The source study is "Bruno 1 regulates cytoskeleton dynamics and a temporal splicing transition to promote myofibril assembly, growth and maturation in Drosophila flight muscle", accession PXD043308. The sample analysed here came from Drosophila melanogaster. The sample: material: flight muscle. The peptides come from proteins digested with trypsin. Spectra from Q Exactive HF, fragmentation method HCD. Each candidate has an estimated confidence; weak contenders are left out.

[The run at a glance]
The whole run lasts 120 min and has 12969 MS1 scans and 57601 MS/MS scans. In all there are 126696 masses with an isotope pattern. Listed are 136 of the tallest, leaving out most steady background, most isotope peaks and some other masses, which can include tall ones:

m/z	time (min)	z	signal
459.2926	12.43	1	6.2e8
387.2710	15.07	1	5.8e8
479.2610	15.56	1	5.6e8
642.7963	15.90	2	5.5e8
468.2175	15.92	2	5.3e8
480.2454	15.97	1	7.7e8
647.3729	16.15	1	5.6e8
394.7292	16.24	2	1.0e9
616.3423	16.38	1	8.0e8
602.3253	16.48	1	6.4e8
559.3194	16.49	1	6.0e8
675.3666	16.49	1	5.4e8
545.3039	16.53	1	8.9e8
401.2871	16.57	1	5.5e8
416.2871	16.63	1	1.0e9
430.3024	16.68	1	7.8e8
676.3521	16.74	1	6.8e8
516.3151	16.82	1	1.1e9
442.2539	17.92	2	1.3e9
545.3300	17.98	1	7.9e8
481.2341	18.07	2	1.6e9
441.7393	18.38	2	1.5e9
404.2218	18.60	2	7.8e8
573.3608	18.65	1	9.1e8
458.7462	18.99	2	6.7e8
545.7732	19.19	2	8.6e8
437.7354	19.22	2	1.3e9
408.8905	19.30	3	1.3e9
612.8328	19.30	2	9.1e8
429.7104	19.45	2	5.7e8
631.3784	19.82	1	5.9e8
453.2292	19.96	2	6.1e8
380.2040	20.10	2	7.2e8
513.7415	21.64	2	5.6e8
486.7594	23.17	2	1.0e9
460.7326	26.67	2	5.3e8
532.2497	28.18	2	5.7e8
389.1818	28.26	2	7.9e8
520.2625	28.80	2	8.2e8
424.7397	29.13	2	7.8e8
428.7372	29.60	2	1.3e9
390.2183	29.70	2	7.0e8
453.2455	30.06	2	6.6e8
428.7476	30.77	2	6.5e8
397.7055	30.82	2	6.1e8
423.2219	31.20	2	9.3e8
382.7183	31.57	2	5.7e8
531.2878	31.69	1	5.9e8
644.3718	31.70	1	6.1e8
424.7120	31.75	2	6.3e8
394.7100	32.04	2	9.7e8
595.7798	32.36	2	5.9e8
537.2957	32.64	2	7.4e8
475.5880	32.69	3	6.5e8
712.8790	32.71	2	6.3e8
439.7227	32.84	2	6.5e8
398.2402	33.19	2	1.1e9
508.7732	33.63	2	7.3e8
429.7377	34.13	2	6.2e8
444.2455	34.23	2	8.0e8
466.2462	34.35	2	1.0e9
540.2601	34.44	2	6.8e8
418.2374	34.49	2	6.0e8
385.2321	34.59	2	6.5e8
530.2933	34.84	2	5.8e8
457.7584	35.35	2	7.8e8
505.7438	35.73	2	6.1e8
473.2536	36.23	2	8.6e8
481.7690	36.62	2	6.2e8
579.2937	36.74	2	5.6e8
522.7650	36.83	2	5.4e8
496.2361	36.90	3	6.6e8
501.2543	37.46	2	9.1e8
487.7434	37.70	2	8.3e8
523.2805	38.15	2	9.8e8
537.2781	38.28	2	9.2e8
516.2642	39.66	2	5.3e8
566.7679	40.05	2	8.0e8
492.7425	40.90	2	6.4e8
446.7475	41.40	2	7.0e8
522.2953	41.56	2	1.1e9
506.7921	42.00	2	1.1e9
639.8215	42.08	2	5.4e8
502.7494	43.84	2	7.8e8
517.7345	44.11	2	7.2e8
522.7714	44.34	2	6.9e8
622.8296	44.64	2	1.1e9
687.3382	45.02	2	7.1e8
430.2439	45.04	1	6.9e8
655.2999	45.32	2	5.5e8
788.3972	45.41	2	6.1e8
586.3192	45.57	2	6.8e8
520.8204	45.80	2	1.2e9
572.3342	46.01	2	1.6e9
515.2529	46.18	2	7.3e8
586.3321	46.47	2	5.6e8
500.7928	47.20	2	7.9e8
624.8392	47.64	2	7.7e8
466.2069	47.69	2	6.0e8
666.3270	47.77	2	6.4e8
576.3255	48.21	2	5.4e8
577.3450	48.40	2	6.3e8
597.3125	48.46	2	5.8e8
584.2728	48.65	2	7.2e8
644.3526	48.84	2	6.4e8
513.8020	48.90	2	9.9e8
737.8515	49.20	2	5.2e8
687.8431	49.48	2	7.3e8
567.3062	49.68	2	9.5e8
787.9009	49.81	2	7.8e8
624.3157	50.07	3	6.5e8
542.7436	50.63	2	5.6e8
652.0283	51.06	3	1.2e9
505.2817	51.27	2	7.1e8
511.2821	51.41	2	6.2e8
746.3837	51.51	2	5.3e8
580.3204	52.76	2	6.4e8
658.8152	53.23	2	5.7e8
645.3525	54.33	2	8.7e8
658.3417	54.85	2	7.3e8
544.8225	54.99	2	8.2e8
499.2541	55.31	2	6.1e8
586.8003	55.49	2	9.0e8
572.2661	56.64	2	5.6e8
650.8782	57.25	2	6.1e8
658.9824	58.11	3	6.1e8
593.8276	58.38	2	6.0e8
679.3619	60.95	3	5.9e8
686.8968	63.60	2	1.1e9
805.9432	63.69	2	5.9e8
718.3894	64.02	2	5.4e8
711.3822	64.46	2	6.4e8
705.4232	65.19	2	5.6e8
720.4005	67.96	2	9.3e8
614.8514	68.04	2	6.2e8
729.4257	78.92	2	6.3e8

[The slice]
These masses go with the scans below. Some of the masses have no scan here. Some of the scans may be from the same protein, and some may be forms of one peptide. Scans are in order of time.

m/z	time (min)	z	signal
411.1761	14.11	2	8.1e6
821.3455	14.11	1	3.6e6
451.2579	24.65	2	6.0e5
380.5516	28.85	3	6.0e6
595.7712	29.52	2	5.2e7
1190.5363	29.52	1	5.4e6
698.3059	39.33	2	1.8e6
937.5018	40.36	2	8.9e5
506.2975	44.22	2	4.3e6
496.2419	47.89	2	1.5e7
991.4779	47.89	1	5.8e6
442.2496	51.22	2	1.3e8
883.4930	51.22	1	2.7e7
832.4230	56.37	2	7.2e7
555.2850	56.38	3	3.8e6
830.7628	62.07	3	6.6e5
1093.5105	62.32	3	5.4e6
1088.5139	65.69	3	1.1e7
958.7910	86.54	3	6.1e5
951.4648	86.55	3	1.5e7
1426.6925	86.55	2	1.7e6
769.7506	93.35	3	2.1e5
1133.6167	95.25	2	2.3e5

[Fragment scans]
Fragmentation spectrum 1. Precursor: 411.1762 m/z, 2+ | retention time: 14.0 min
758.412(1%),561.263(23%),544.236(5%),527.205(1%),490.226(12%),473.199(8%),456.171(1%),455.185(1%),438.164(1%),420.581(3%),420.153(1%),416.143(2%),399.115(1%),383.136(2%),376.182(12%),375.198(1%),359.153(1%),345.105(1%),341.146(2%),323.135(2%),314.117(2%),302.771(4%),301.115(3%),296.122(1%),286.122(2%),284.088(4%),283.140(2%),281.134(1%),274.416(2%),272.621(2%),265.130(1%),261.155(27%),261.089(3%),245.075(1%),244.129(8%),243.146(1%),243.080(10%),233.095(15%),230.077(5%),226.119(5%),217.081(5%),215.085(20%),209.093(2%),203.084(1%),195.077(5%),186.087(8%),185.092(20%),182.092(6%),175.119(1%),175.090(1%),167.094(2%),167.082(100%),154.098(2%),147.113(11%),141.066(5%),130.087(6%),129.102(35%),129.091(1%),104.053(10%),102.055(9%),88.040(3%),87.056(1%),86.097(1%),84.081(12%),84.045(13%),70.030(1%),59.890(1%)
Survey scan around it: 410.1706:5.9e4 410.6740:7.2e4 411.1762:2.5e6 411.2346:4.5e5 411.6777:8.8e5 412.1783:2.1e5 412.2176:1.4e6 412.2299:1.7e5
ID: EMANDNK (firm)
Ions assigned:
147.113 → y1 +K
261.155 → y2 +N
376.182 → y3 +D
490.226 → y4 +N
561.263 → y5 +A
281.134 → y5 2+
261.089 → b2 +EM
129.102 → y1-H2O
130.087 → y1-NH3
243.146 → y2-H2O
244.129 → y2-NH3
359.153 → y3-NH3
473.199 → y4-NH3
544.236 → y5-NH3
272.621 → y5-NH3 2+
243.080 → b2-H2O
314.117 → b3-H2O
102.055 → a1
233.095 → a2
301.115 → internal-AND
84.045 → imm. E-H2O
84.081 → imm. K-NH3
87.056 → imm. N
88.040 → imm. D
104.053 → imm. M

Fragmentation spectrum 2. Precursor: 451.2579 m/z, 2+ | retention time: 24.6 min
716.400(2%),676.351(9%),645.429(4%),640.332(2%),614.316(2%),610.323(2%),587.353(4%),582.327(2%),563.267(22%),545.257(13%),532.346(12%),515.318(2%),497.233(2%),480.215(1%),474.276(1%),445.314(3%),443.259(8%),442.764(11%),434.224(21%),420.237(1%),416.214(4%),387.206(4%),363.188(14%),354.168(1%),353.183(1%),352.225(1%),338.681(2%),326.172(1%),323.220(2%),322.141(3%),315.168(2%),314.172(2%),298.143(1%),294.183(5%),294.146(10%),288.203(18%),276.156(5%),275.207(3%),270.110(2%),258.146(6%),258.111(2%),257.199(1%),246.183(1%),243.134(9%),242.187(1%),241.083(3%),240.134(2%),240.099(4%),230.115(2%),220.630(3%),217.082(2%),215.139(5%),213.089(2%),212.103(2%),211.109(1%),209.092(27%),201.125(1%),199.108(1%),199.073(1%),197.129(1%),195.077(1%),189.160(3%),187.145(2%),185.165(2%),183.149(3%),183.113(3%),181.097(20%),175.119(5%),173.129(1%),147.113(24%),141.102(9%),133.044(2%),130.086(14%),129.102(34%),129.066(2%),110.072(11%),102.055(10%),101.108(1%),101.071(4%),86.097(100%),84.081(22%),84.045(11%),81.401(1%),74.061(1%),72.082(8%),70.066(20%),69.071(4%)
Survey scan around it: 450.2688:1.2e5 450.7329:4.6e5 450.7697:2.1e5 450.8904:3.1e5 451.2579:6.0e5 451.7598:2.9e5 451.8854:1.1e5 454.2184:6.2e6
ID: KE(+57.02)IADLR (tentative); K(+57.02)EIADLR (speculative)
The fragments leave the site open.
Ions assigned under the best match:
175.119 → y1 +R
288.203 → y2 +L
474.276 → y4 +AD
587.353 → y5 +I
294.183 → y5 2+
387.206 → y6 2+ +E(+57.02)
315.168 → b2 +KE(+57.02)
614.316 → b5 +IAD
298.143 → b2-NH3
101.108 → a1
84.081 → imm. K-NH3
86.097 → imm. L/I

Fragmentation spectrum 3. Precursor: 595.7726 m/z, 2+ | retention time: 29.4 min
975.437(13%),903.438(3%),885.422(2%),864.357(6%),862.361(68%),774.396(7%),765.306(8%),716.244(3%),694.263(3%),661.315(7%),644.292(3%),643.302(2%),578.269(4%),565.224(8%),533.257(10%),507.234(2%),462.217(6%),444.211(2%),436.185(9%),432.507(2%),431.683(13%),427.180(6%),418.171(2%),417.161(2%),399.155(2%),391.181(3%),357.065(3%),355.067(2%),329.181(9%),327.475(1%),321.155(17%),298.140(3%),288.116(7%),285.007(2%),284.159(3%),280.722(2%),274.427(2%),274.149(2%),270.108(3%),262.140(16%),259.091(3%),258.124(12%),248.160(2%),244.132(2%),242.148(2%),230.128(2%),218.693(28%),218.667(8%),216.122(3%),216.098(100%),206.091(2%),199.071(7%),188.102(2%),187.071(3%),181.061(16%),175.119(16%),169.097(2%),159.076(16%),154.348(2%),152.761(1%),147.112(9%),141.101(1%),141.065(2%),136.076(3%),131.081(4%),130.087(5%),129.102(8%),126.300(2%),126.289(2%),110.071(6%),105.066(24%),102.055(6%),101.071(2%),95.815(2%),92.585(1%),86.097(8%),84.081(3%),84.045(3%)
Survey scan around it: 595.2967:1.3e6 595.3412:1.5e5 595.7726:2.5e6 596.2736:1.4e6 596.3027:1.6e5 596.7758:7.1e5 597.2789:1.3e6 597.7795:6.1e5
ID: SQLPAEEC(+57.02)EK (firm)
Ions assigned:
147.112 → y1 +K
436.185 → y3 +C(+57.02)E
565.224 → y4 +E
694.263 → y5 +E
765.306 → y6 +A
862.361 → y7 +P
431.683 → y7 2+
975.437 → y8 +L
216.098 → b2 +SQ
329.181 → b3 +L
129.102 → y1-H2O
130.087 → y1-NH3
418.171 → y3-H2O
199.071 → b2-NH3
188.102 → a2
141.101 → internal-PA-CO
169.097 → internal-PA
242.148 → internal-QL
259.091 → internal-EE
298.140 → internal-PAE
427.180 → internal-PAEE
84.045 → imm. E-H2O
84.081 → imm. K-NH3
86.097 → imm. L/I
101.071 → imm. Q
102.055 → imm. E
Another precursor seems to contribute: TGEELQAAEDK, 2+, precursor 595.78. Ions: b2 159.076, y2 262.140, b3 288.116, y3 391.181, b4 417.161, y4 462.217, y5 533.257, y6 661.315, y7 774.396, y8 903.438

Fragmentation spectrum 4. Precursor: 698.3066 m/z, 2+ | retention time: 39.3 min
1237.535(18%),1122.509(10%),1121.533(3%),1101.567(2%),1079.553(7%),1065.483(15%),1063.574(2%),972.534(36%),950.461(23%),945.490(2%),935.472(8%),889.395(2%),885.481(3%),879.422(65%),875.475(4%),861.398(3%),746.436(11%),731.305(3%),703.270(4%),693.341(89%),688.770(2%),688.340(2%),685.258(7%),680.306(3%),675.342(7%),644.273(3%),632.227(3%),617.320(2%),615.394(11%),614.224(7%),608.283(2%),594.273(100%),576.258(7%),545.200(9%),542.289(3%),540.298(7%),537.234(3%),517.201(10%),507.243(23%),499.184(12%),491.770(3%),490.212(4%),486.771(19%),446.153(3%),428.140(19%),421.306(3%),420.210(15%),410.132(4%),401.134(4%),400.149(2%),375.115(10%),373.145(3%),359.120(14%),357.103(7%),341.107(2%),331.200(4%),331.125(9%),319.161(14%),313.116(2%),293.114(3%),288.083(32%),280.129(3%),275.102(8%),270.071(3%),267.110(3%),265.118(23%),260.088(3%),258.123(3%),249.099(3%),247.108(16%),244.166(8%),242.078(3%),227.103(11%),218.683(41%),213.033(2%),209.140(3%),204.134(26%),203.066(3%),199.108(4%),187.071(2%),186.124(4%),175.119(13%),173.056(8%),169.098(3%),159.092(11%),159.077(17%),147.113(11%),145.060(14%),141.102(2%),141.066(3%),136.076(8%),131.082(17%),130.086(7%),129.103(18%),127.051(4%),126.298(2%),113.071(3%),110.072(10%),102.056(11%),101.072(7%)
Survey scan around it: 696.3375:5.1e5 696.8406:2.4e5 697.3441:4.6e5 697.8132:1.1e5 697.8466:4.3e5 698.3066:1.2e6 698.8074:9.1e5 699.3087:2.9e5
ID: ASN(+0.98)GDAWVSSTDGK (firm)
Ions assigned:
147.113 → y1 +K
204.134 → y2 +G
319.161 → y3 +D
420.210 → y4 +T
507.243 → y5 +S
594.273 → y6 +S
693.341 → y7 +V
879.422 → y8 +W
950.461 → y9 +A
1065.483 → y10 +D
1122.509 → y11 +G
1237.535 → y12 +N(+0.98)
159.077 → b2 +AS
331.125 → b4 +N(+0.98)G
446.153 → b5 +D
703.270 → b7 +AW
129.103 → y1-H2O
130.086 → y1-NH3
186.124 → y2-H2O
490.212 → y5-NH3
576.258 → y6-H2O
141.066 → b2-H2O
313.116 → b4-H2O
428.140 → b5-H2O
499.184 → b6-H2O
685.258 → b7-H2O
131.082 → a2
145.060 → internal-N(+0.98)G-CO
173.056 → internal-N(+0.98)G
187.071 → internal-DA
203.066 → internal-SN(+0.98)
242.078 → internal-SN(+0.98)G-H2O
258.123 → internal-AW
260.088 → internal-SN(+0.98)G
288.083 → internal-N(+0.98)GD
359.120 → internal-N(+0.98)GDA
375.115 → internal-SN(+0.98)GD
159.092 → imm. W

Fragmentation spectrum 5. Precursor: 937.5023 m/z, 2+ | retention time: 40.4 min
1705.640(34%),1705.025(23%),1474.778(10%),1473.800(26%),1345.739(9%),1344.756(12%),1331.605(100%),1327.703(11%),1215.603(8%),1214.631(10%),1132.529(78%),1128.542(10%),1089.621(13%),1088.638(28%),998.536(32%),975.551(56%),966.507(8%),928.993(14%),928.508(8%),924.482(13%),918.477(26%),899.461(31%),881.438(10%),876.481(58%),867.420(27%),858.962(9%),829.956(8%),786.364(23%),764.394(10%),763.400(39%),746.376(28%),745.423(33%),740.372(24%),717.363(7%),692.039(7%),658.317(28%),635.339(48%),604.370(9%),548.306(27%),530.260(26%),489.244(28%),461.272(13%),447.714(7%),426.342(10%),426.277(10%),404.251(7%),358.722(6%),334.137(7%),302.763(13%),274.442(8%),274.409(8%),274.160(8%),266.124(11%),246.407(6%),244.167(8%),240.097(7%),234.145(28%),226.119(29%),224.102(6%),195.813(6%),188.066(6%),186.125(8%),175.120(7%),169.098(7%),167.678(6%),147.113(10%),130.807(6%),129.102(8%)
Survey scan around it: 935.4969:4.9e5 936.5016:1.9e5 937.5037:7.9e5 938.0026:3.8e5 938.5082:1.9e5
ID: GTGK(+57.02)EQQIVIQSSGGLSK (tentative); (+57.02)-GTGKEQQIVIQSSGGLSK (speculative)
The fragments leave the site open.
Ions assigned under the best match:
147.113 → y1 +K
234.145 → y2 +S
404.251 → y4 +GL
461.272 → y5 +G
548.306 → y6 +S
635.339 → y7 +S
763.400 → y8 +Q
876.481 → y9 +I
975.551 → y10 +V
1088.638 → y11 +I
1344.756 → y13 +QQ
1473.800 → y14 +E
829.956 → y15 2+ +K(+57.02)
530.260 → b5
658.317 → b6 +Q
786.364 → b7 +Q
899.461 → b8 +I
998.536 → b9 +V
764.394 → b15 2+
129.102 → y1-H2O
746.376 → y8-NH3
881.438 → b8-H2O
928.508 → precursor-H2O 2+
928.993 → precursor-NH3 2+

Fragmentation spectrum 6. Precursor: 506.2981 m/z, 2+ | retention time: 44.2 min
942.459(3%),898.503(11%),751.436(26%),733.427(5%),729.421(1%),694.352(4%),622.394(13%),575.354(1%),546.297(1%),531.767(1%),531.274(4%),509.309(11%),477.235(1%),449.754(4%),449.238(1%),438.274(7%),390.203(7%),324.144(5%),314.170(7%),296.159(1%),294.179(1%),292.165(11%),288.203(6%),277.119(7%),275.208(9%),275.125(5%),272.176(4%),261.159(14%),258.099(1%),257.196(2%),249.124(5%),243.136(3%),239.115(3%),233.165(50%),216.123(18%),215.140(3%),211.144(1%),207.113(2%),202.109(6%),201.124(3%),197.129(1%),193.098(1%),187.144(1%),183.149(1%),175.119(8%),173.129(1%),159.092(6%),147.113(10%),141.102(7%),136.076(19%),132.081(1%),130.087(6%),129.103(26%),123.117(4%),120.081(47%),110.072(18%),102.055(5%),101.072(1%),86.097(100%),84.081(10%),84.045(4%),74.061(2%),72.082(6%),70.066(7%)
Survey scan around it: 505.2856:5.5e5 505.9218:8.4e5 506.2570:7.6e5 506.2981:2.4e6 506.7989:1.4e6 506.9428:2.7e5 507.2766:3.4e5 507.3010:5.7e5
ID: LFELAYKK (firm)
Ions assigned:
147.113 → y1 +K
275.208 → y2 +K
438.274 → y3 +Y
509.309 → y4 +A
622.394 → y5 +L
751.436 → y6 +E
898.503 → y7 +F
449.754 → y7 2+
261.159 → b2 +LF
390.203 → b3 +E
129.103 → y1-H2O
130.087 → y1-NH3
257.196 → y2-H2O
733.427 → y6-H2O
233.165 → a2
215.140 → internal-EL-CO
243.136 → internal-EL
249.124 → internal-FE-CO
277.119 → internal-FE
292.165 → internal-YK
296.159 → internal-ELA-H2O
314.170 → internal-ELA
477.235 → internal-ELAY
84.045 → imm. E-H2O
84.081 → imm. K-NH3
86.097 → imm. L/I
102.055 → imm. E
120.081 → imm. F
136.076 → imm. Y

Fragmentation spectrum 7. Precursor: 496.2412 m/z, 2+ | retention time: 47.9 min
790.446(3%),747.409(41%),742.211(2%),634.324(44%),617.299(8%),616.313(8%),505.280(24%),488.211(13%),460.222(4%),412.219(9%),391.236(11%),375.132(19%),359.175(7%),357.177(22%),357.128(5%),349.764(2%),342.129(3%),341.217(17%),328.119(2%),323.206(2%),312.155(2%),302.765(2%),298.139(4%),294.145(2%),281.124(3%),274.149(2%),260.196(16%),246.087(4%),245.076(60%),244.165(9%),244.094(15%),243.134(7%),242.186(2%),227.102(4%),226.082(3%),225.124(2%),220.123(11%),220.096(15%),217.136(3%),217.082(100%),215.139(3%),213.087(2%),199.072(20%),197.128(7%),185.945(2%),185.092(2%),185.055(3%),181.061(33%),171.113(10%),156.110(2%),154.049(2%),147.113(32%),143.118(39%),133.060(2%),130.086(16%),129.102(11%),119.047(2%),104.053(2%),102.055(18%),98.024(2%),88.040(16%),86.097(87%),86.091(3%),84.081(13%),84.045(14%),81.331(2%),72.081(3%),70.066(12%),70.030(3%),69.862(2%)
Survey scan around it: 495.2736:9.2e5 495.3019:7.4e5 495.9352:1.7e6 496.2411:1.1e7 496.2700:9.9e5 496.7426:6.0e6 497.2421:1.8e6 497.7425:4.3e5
ID: DEIENMIK (firm)
Ions assigned:
147.113 → y1 +K
260.196 → y2 +I
391.236 → y3 +M
505.280 → y4 +N
634.324 → y5 +E
747.409 → y6 +I
245.076 → b2 +DE
129.102 → y1-H2O
130.086 → y1-NH3
242.186 → y2-H2O
616.313 → y5-H2O
617.299 → y5-NH3
88.040 → a1
217.082 → a2
215.139 → internal-EI-CO
225.124 → internal-EI-H2O
226.082 → internal-EN-H2O
243.134 → internal-EI
244.094 → internal-EN
357.177 → internal-IEN
359.175 → internal-NMI
375.132 → internal-ENM
84.045 → imm. E-H2O
84.081 → imm. K-NH3
86.097 → imm. L/I
102.055 → imm. E
104.053 → imm. M

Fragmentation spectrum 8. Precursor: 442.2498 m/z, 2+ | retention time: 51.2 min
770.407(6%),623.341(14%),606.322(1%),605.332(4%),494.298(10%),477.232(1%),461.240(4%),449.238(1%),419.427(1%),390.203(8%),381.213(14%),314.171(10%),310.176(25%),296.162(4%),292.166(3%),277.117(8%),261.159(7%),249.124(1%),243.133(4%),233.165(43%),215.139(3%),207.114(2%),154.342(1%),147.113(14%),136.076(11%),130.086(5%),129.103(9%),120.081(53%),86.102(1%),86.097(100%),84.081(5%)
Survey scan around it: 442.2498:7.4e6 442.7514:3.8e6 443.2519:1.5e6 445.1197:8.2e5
Compared with scan 6, the neutral mass is about 128.10 Da lighter. The peaks in common include scan 6's b2, b3 and y1. Moved by the same mass: scan 6's y3 to 310.176 (y2 here), y4 to 381.213 (y3 here), y5 to 494.298 (y4 here), y6 to 623.341 (y5 here), y7 to 770.407 (y6 here).
ID: LFELAYK (firm)
Ions assigned:
147.113 → y1 +K
310.176 → y2 +Y
381.213 → y3 +A
494.298 → y4 +L
623.341 → y5 +E
770.407 → y6 +F
261.159 → b2 +LF
390.203 → b3 +E
129.103 → y1-H2O
130.086 → y1-NH3
292.166 → y2-H2O
605.332 → y5-H2O
233.165 → a2
215.139 → internal-EL-CO
243.133 → internal-EL
249.124 → internal-FE-CO
277.117 → internal-FE
296.162 → internal-ELA-H2O
314.171 → internal-ELA
461.240 → internal-FELA
477.232 → internal-ELAY
84.081 → imm. K-NH3
86.097 → imm. L/I
120.081 → imm. F
136.076 → imm. Y

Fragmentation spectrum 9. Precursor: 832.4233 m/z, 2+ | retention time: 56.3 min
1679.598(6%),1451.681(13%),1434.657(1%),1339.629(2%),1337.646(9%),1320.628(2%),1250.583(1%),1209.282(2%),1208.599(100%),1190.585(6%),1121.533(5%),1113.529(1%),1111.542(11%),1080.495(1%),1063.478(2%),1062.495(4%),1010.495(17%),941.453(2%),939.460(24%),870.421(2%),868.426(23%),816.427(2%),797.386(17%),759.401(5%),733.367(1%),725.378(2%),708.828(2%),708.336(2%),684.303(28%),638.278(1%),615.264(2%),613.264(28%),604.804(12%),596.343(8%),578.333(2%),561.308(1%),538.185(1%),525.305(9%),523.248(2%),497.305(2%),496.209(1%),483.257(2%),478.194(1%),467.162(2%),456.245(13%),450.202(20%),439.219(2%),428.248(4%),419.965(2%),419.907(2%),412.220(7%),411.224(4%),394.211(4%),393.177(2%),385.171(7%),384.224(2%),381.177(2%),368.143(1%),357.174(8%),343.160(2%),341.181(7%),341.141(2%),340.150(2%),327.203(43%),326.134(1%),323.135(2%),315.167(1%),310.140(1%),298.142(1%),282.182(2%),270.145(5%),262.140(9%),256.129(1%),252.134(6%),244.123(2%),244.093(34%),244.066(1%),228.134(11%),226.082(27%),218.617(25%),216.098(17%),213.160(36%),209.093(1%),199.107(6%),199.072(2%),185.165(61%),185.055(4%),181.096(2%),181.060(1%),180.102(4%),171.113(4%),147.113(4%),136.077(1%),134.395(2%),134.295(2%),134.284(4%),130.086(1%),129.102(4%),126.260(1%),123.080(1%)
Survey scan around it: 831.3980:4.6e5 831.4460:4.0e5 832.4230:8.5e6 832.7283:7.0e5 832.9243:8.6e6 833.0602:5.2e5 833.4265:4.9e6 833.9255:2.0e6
ID: VINEPTAAALAYGMDK (firm)
Ions assigned:
147.113 → y1 +K
262.140 → y2 +D
393.177 → y3 +M
450.202 → y4 +G
613.264 → y5 +Y
684.303 → y6 +A
797.386 → y7 +L
868.426 → y8 +A
939.460 → y9 +A
1010.495 → y10 +A
1111.542 → y11 +T
1208.599 → y12 +P
604.804 → y12 2+
1337.646 → y13 +E
1451.681 → y14 +N
213.160 → b2 +VI
327.203 → b3 +N
456.245 → b4 +E
725.378 → b7 +PTA
129.102 → y1-H2O
130.086 → y1-NH3
1190.585 → y12-H2O
1434.657 → y14-NH3
439.219 → b4-NH3
185.165 → a2
428.248 → a4
171.113 → internal-PT-CO
181.096 → internal-PT-H2O
199.107 → internal-PT
216.098 → internal-NE-CO
226.082 → internal-NE-H2O
228.134 → internal-IN
244.093 → internal-NE
252.134 → internal-PTA-H2O
270.145 → internal-PTA
315.167 → internal-TAAA
341.181 → internal-PTAA
357.174 → internal-INE
412.220 → internal-PTAAA
467.162 → internal-YGMD
525.305 → internal-PTAAAL
136.077 → imm. Y

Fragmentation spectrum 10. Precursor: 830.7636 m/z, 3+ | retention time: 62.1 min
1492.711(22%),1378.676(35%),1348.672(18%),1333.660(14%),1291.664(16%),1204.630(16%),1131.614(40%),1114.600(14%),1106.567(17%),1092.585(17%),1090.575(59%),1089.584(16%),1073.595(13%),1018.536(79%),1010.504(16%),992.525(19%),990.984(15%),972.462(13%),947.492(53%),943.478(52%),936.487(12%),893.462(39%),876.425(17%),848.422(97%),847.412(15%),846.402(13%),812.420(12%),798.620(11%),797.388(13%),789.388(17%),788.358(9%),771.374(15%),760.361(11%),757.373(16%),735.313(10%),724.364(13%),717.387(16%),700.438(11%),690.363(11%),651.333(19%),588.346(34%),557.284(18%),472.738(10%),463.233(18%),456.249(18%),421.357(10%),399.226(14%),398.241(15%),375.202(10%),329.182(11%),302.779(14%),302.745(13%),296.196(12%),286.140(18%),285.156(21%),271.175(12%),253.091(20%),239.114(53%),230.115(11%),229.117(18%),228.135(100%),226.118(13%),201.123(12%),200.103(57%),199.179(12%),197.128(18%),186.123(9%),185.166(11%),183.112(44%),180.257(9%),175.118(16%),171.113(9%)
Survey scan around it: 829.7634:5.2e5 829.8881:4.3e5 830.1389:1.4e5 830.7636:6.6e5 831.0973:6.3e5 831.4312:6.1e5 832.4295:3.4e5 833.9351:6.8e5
ID: GAVIGIDLGTTNSC(+57.02)LAVMEGK(+57.02)QAK (fair)
Ions assigned:
588.346 → y5
717.387 → y6 +E
848.422 → y7 +M
947.492 → y8 +V
1018.536 → y9 +A
1131.614 → y10 +L
1291.664 → y11 +C(+57.02)
1378.676 → y12 +S
1492.711 → y13 +N
797.388 → y14 2+ +T
876.425 → y16 2+ +GT
228.135 → b3 +GAV
398.241 → b5 +IG
201.123 → y2-NH3
329.182 → y3-NH3
1114.600 → y10-NH3
286.140 → internal-GID
399.226 → internal-IGID

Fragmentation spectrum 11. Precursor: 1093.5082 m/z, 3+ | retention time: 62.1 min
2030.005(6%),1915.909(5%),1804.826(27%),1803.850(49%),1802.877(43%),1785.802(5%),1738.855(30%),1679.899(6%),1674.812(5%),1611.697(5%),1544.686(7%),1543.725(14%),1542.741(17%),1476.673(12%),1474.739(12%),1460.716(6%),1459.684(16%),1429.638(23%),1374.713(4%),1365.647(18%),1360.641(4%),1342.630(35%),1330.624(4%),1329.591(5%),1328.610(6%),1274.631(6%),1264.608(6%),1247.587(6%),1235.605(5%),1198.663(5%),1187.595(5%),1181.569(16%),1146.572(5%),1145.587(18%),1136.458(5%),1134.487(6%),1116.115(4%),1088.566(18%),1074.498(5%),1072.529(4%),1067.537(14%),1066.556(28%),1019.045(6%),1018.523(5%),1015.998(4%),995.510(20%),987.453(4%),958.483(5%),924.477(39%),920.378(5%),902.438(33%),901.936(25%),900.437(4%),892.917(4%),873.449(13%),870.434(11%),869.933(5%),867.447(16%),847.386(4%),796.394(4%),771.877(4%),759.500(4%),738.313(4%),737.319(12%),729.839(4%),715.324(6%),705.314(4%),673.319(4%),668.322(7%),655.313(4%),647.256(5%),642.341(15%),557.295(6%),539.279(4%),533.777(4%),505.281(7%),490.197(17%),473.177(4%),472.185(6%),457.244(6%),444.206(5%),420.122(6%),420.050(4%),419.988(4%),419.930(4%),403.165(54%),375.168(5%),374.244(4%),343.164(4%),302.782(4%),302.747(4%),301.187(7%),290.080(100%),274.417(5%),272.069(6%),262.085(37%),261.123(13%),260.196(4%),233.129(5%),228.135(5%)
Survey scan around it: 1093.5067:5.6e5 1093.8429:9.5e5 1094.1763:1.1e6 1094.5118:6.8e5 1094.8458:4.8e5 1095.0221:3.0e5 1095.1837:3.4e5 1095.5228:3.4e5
ID: C(+57.02)ELSSSQQTDINLPYLTM(+15.99)DAAGPQHMNLK (firm)
Ions assigned:
260.196 → y2 +LK
374.244 → y3 +N
505.281 → y4 +M
642.341 → y5 +H
867.447 → y7 +PQ
924.477 → y8 +G
995.510 → y9 +A
1066.556 → y10 +A
533.777 → y10 2+
1181.569 → y11 +D
1328.610 → y12 +M(+15.99)
1429.638 → y13 +T
715.324 → y13 2+
1542.741 → y14 +L
771.877 → y14 2+
1802.877 → y16 +PY
901.936 → y16 2+
1915.909 → y17 +L
958.483 → y17 2+
2030.005 → y18 +N
290.080 → b2 +C(+57.02)E
403.165 → b3 +L
490.197 → b4 +S
920.378 → b8
1136.458 → b10 +TD
1476.673 → b13 +INL
1264.608 → y12-CH4SO
1738.855 → y16-CH4SO
1785.802 → y16-NH3
869.933 → y16-CH4SO 2+
892.917 → y16-H2O 2+
1235.605 → y22-NH3 2+
1342.630 → y24-H2O 2+
272.069 → b2-H2O
472.185 → b4-H2O
262.085 → a2
375.168 → a3
228.135 → internal-IN
233.129 → internal-PY-CO
261.123 → internal-PY
343.164 → internal-DIN
444.206 → internal-TDIN
737.319 → internal-PYLTM(+15.99)D
902.438 → y16 2+ isotope

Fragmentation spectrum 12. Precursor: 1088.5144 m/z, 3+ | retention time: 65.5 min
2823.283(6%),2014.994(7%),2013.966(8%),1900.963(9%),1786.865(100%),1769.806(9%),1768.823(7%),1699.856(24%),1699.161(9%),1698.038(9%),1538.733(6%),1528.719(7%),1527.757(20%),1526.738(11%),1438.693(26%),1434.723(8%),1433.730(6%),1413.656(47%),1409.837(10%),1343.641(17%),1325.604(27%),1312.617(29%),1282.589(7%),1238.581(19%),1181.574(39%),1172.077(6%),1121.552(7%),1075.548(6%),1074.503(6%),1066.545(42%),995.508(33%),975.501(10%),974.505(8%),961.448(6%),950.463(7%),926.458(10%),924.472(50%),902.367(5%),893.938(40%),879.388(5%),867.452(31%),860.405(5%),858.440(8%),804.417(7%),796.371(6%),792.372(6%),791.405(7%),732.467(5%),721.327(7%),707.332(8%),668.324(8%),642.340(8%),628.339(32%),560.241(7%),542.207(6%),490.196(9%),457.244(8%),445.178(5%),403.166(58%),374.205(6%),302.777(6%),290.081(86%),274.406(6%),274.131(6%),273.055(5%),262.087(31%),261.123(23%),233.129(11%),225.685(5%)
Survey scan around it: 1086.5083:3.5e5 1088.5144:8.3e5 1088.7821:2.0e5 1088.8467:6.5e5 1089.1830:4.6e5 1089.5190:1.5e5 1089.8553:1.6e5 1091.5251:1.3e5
ID: C(+57.02)ELSSSQQTDINLPYLTMDAAGPQHMNLK with an M+1 precursor (firm)
Ions assigned:
642.340 → y5
867.452 → y7 +PQ
924.472 → y8 +G
995.508 → y9 +A
1066.545 → y10 +A
1181.574 → y11 +D
1312.617 → y12 +M
1413.656 → y13 +T
707.332 → y13 2+
1526.738 → y14 +L
1786.865 → y16 +PY
893.938 → y16 2+
2013.966 → y18 +NL
1121.552 → y20 2+ +DI
1172.077 → y21 2+ +T
1343.641 → y24 2+ +SQQ
290.081 → b2 +C(+57.02)E
403.166 → b3 +L
490.196 → b4 +S
902.367 → b8-H2O
262.087 → a2
233.129 → internal-PY-CO
261.123 → internal-PY
374.205 → internal-LPY
721.327 → internal-PYLTMD

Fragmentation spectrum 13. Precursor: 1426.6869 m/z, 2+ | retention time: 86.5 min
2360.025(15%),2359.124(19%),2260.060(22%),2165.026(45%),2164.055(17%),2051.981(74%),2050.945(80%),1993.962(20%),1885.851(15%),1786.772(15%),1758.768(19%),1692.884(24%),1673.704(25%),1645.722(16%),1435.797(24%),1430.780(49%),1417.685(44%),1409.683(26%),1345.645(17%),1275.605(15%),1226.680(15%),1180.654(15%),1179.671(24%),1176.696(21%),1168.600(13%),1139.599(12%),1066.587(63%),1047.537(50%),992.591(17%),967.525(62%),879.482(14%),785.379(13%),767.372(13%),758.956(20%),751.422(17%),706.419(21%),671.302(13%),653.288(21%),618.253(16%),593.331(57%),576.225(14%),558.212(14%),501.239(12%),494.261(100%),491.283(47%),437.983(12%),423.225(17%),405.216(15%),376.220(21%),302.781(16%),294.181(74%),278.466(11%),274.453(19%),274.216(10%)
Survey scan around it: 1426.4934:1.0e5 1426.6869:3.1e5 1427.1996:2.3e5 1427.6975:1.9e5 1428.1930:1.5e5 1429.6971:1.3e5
ID: STNGDTLLGGEDFDNHIVNFLVAEFK (firm)
Ions assigned:
294.181 → y2 +FK
423.225 → y3 +E
494.261 → y4 +A
593.331 → y5 +V
706.419 → y6 +L
967.525 → y8 +NF
1066.587 → y9 +V
1179.671 → y10 +I
1430.780 → y12 +NH
1692.884 → y14 +FD
1993.962 → y17 +GED
2164.055 → y19 +LG
576.225 → b6
1673.704 → b16
1786.772 → b17 +I
1885.851 → b18 +V
2260.060 → b21 +NFL
2359.124 → b22 +V
405.216 → y3-H2O
558.212 → b6-H2O
671.302 → b7-H2O
785.379 → b8-NH3
1417.685 → precursor-H2O 2+

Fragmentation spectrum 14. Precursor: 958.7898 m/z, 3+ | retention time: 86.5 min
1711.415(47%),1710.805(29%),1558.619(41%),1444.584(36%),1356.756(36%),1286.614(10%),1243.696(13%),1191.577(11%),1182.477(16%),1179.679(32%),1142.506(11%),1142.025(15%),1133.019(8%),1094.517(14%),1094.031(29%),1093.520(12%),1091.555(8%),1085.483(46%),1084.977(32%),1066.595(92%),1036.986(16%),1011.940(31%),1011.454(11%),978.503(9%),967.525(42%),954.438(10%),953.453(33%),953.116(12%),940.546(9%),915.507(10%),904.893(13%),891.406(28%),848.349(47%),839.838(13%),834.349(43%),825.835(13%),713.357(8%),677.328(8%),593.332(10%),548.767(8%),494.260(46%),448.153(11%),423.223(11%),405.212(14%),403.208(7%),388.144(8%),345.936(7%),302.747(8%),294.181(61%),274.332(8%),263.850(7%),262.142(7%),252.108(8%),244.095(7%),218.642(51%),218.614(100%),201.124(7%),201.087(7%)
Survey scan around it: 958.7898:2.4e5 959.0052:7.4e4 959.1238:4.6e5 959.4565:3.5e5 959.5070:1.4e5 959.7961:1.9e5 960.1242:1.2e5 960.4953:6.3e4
Compared with scan 13, this peptide measures about 21.99 Da heavier. Shared peaks include that scan's y2, y3, y4, y5, y8, y9 and y10.
ID: STNGDTLLGGEDFDNHIVNFLVAEFK and a sodium ion in place of a proton (+21.982 Da), position not fixed by the fragments (good)
Ions assigned:
294.181 → y2 +FK
423.223 → y3 +E
494.260 → y4 +A
593.332 → y5 +V
967.525 → y8 +NFL
1066.595 → y9 +V
1179.679 → y10 +I
1036.986 → y18 2+
1093.520 → y19 2+ +L
1286.614 → y23 2+
1182.477 → b12
1444.584 → b14 +FD
1558.619 → b15 +N
848.349 → b16 2+ +H
904.893 → b17 2+ +I
954.438 → b18 2+ +V
1011.454 → b19 2+ +N
1084.977 → b20 2+ +F
405.212 → y3-H2O
1191.577 → y21-H2O 2+
839.838 → b16-NH3 2+
1133.019 → b21-NH3 2+
953.116 → precursor-NH3 3+
201.087 → internal-AE
252.108 → internal-NH
388.144 → internal-TNGD
953.453 → precursor-NH3 3+ isotope
1085.483 → b20 2+ isotope
1094.031 → y19 2+ isotope

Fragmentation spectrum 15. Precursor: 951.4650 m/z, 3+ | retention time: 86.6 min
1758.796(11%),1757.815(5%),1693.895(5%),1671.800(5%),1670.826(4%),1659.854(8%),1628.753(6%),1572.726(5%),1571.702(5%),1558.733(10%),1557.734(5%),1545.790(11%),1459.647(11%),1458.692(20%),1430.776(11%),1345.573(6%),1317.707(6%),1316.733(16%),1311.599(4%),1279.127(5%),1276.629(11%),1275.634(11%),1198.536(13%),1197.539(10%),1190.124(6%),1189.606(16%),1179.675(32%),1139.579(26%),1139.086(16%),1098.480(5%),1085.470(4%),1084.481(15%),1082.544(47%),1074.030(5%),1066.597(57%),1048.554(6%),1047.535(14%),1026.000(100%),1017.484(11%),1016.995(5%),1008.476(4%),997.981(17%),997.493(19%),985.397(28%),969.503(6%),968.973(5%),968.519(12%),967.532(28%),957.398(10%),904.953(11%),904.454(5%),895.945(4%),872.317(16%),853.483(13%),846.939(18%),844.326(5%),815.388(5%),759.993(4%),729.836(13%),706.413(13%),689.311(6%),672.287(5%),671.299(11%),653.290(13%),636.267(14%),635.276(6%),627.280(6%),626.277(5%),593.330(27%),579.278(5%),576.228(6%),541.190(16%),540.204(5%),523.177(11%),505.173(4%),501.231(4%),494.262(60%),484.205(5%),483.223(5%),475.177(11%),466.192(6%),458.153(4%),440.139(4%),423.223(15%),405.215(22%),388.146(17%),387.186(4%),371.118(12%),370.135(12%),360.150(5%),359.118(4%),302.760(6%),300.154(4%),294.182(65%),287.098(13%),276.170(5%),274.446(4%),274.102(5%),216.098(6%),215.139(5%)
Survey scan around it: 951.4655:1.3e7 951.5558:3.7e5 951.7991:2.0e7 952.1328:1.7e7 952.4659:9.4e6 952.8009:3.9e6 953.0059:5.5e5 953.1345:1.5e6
Same neutral mass as scan 13, in a different charge state and at about the same time. Recurring here: scan 13's y3, y4, y5, y6, y8, y9, y10 and y12.
ID: STNGDTLLGGEDFDNHIVNFLVAEFK (firm)
Ions assigned:
294.182 → y2 +FK
423.223 → y3 +E
494.262 → y4 +A
593.330 → y5 +V
706.413 → y6 +L
853.483 → y7 +F
967.532 → y8 +N
1066.597 → y9 +V
1179.675 → y10 +I
1316.733 → y11 +H
1430.776 → y12 +N
1545.790 → y13 +D
846.939 → y14 2+ +F
904.454 → y15 2+ +D
968.973 → y16 2+ +E
997.493 → y17 2+ +G
1026.000 → y18 2+ +G
1082.544 → y19 2+ +L
1139.086 → y20 2+ +L
1189.606 → y21 2+ +T
1275.634 → y23 2+ +GD
360.150 → b4
475.177 → b5 +D
576.228 → b6 +T
689.311 → b7 +L
276.170 → y2-H2O
405.215 → y3-H2O
895.945 → y15-NH3 2+
1016.995 → y18-H2O 2+
1017.484 → y18-NH3 2+
1074.030 → y19-NH3 2+
458.153 → b5-NH3
671.299 → b7-H2O
672.287 → b7-NH3
215.139 → internal-TL
216.098 → internal-TN
274.102 → internal-GDT
287.098 → internal-NGD
300.154 → internal-VAE
359.118 → internal-GGED
387.186 → internal-GDTL
388.146 → internal-TNGD
1139.579 → y20 2+ isotope

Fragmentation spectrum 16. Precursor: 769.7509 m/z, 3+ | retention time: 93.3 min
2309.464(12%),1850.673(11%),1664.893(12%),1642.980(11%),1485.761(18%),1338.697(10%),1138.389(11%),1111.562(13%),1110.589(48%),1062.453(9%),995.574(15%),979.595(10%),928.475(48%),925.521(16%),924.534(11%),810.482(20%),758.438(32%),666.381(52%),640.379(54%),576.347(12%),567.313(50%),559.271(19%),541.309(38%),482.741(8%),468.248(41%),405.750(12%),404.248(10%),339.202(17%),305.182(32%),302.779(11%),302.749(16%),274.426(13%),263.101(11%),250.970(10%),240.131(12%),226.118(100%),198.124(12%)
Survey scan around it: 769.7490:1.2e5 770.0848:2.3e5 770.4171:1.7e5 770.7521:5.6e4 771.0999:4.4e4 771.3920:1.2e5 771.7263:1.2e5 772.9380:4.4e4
ID: GVPQIEVVFDIDANGIVHVSAK (good)
Ions assigned:
305.182 → y3 +SAK
404.248 → y4 +V
541.309 → y5 +H
640.379 → y6 +V
810.482 → y8 +GI
405.750 → y8 2+
924.534 → y9 +N
995.574 → y10 +A
1110.589 → y11 +D
1338.697 → y13 +DI
1485.761 → y14 +F
339.202 → internal-PQI
468.248 → internal-PQIE
567.313 → internal-PQIEV
666.381 → internal-PQIEVV

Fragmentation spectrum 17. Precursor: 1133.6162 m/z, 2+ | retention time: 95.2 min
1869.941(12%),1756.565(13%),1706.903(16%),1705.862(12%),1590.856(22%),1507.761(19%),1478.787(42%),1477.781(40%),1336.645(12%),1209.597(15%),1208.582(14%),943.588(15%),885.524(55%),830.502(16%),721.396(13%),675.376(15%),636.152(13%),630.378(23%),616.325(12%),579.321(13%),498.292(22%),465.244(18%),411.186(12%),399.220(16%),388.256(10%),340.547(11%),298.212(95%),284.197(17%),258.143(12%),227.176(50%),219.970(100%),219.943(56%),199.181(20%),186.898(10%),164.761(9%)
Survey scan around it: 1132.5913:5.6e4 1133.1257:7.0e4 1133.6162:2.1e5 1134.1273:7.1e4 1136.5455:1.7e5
ID: none found

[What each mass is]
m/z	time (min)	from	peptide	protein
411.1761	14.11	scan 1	EMANDNK	Hsc70-5
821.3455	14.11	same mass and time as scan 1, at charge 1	EMANDNK	Hsc70-5
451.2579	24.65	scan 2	KE(+57.02)IADLR (only a guess)	Hsc70-5, if the peptide is right
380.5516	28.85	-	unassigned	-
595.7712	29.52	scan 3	SQLPAEEC(+57.02)EK	Hsc70-5
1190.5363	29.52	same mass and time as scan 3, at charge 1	SQLPAEEC(+57.02)EK	Hsc70-5
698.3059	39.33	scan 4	ASN(+0.98)GDAWVSSTDGK	Hsc70-5
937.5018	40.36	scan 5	GTGK(+57.02)EQQIVIQSSGGLSK (uncertain)	Hsc70-5, if the peptide is right
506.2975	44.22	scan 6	LFELAYKK	Hsc70-5
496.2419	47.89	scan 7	DEIENMIK	Hsc70-5
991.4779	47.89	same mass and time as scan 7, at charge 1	DEIENMIK	Hsc70-5
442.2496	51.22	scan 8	LFELAYK	Hsc70-5
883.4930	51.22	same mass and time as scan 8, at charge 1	LFELAYK	Hsc70-5
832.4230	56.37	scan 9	VINEPTAAALAYGMDK	Hsc70-5
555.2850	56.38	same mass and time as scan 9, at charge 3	VINEPTAAALAYGMDK	Hsc70-5
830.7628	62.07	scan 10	GAVIGIDLGTTNSC(+57.02)LAVMEGK(+57.02)QAK (uncertain)	Hsc70-5, if the peptide is right
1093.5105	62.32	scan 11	C(+57.02)ELSSSQQTDINLPYLTM(+15.99)DAAGPQHMNLK	Hsc70-5
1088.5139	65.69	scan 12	C(+57.02)ELSSSQQTDINLPYLTMDAAGPQHMNLK with an M+1 precursor	Hsc70-5
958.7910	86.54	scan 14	STNGDTLLGGEDFDNHIVNFLVAEFK + a sodium ion in place of a proton (+21.982 Da) (site open)	Hsc70-5
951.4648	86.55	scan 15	STNGDTLLGGEDFDNHIVNFLVAEFK	Hsc70-5
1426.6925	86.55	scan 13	STNGDTLLGGEDFDNHIVNFLVAEFK	Hsc70-5
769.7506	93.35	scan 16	GVPQIEVVFDIDANGIVHVSAK	Hsc70-5
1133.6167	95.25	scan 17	unassigned	-

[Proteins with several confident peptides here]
- Scans 1, 3, 4, 6, 7, 8, 9, 11, 12, 13, 14, 15 and 16: 10 peptides of Heat shock 70 kDa protein cognate 5 (Hsc70-5, P29845). These scans cover residues 146-159, 219-234, 266-291, 317-345, 492-498, 514-535, 556-563, 601-610 and 647-654 of its 686 residues. Scans 2, 5 and 10 may belong here too.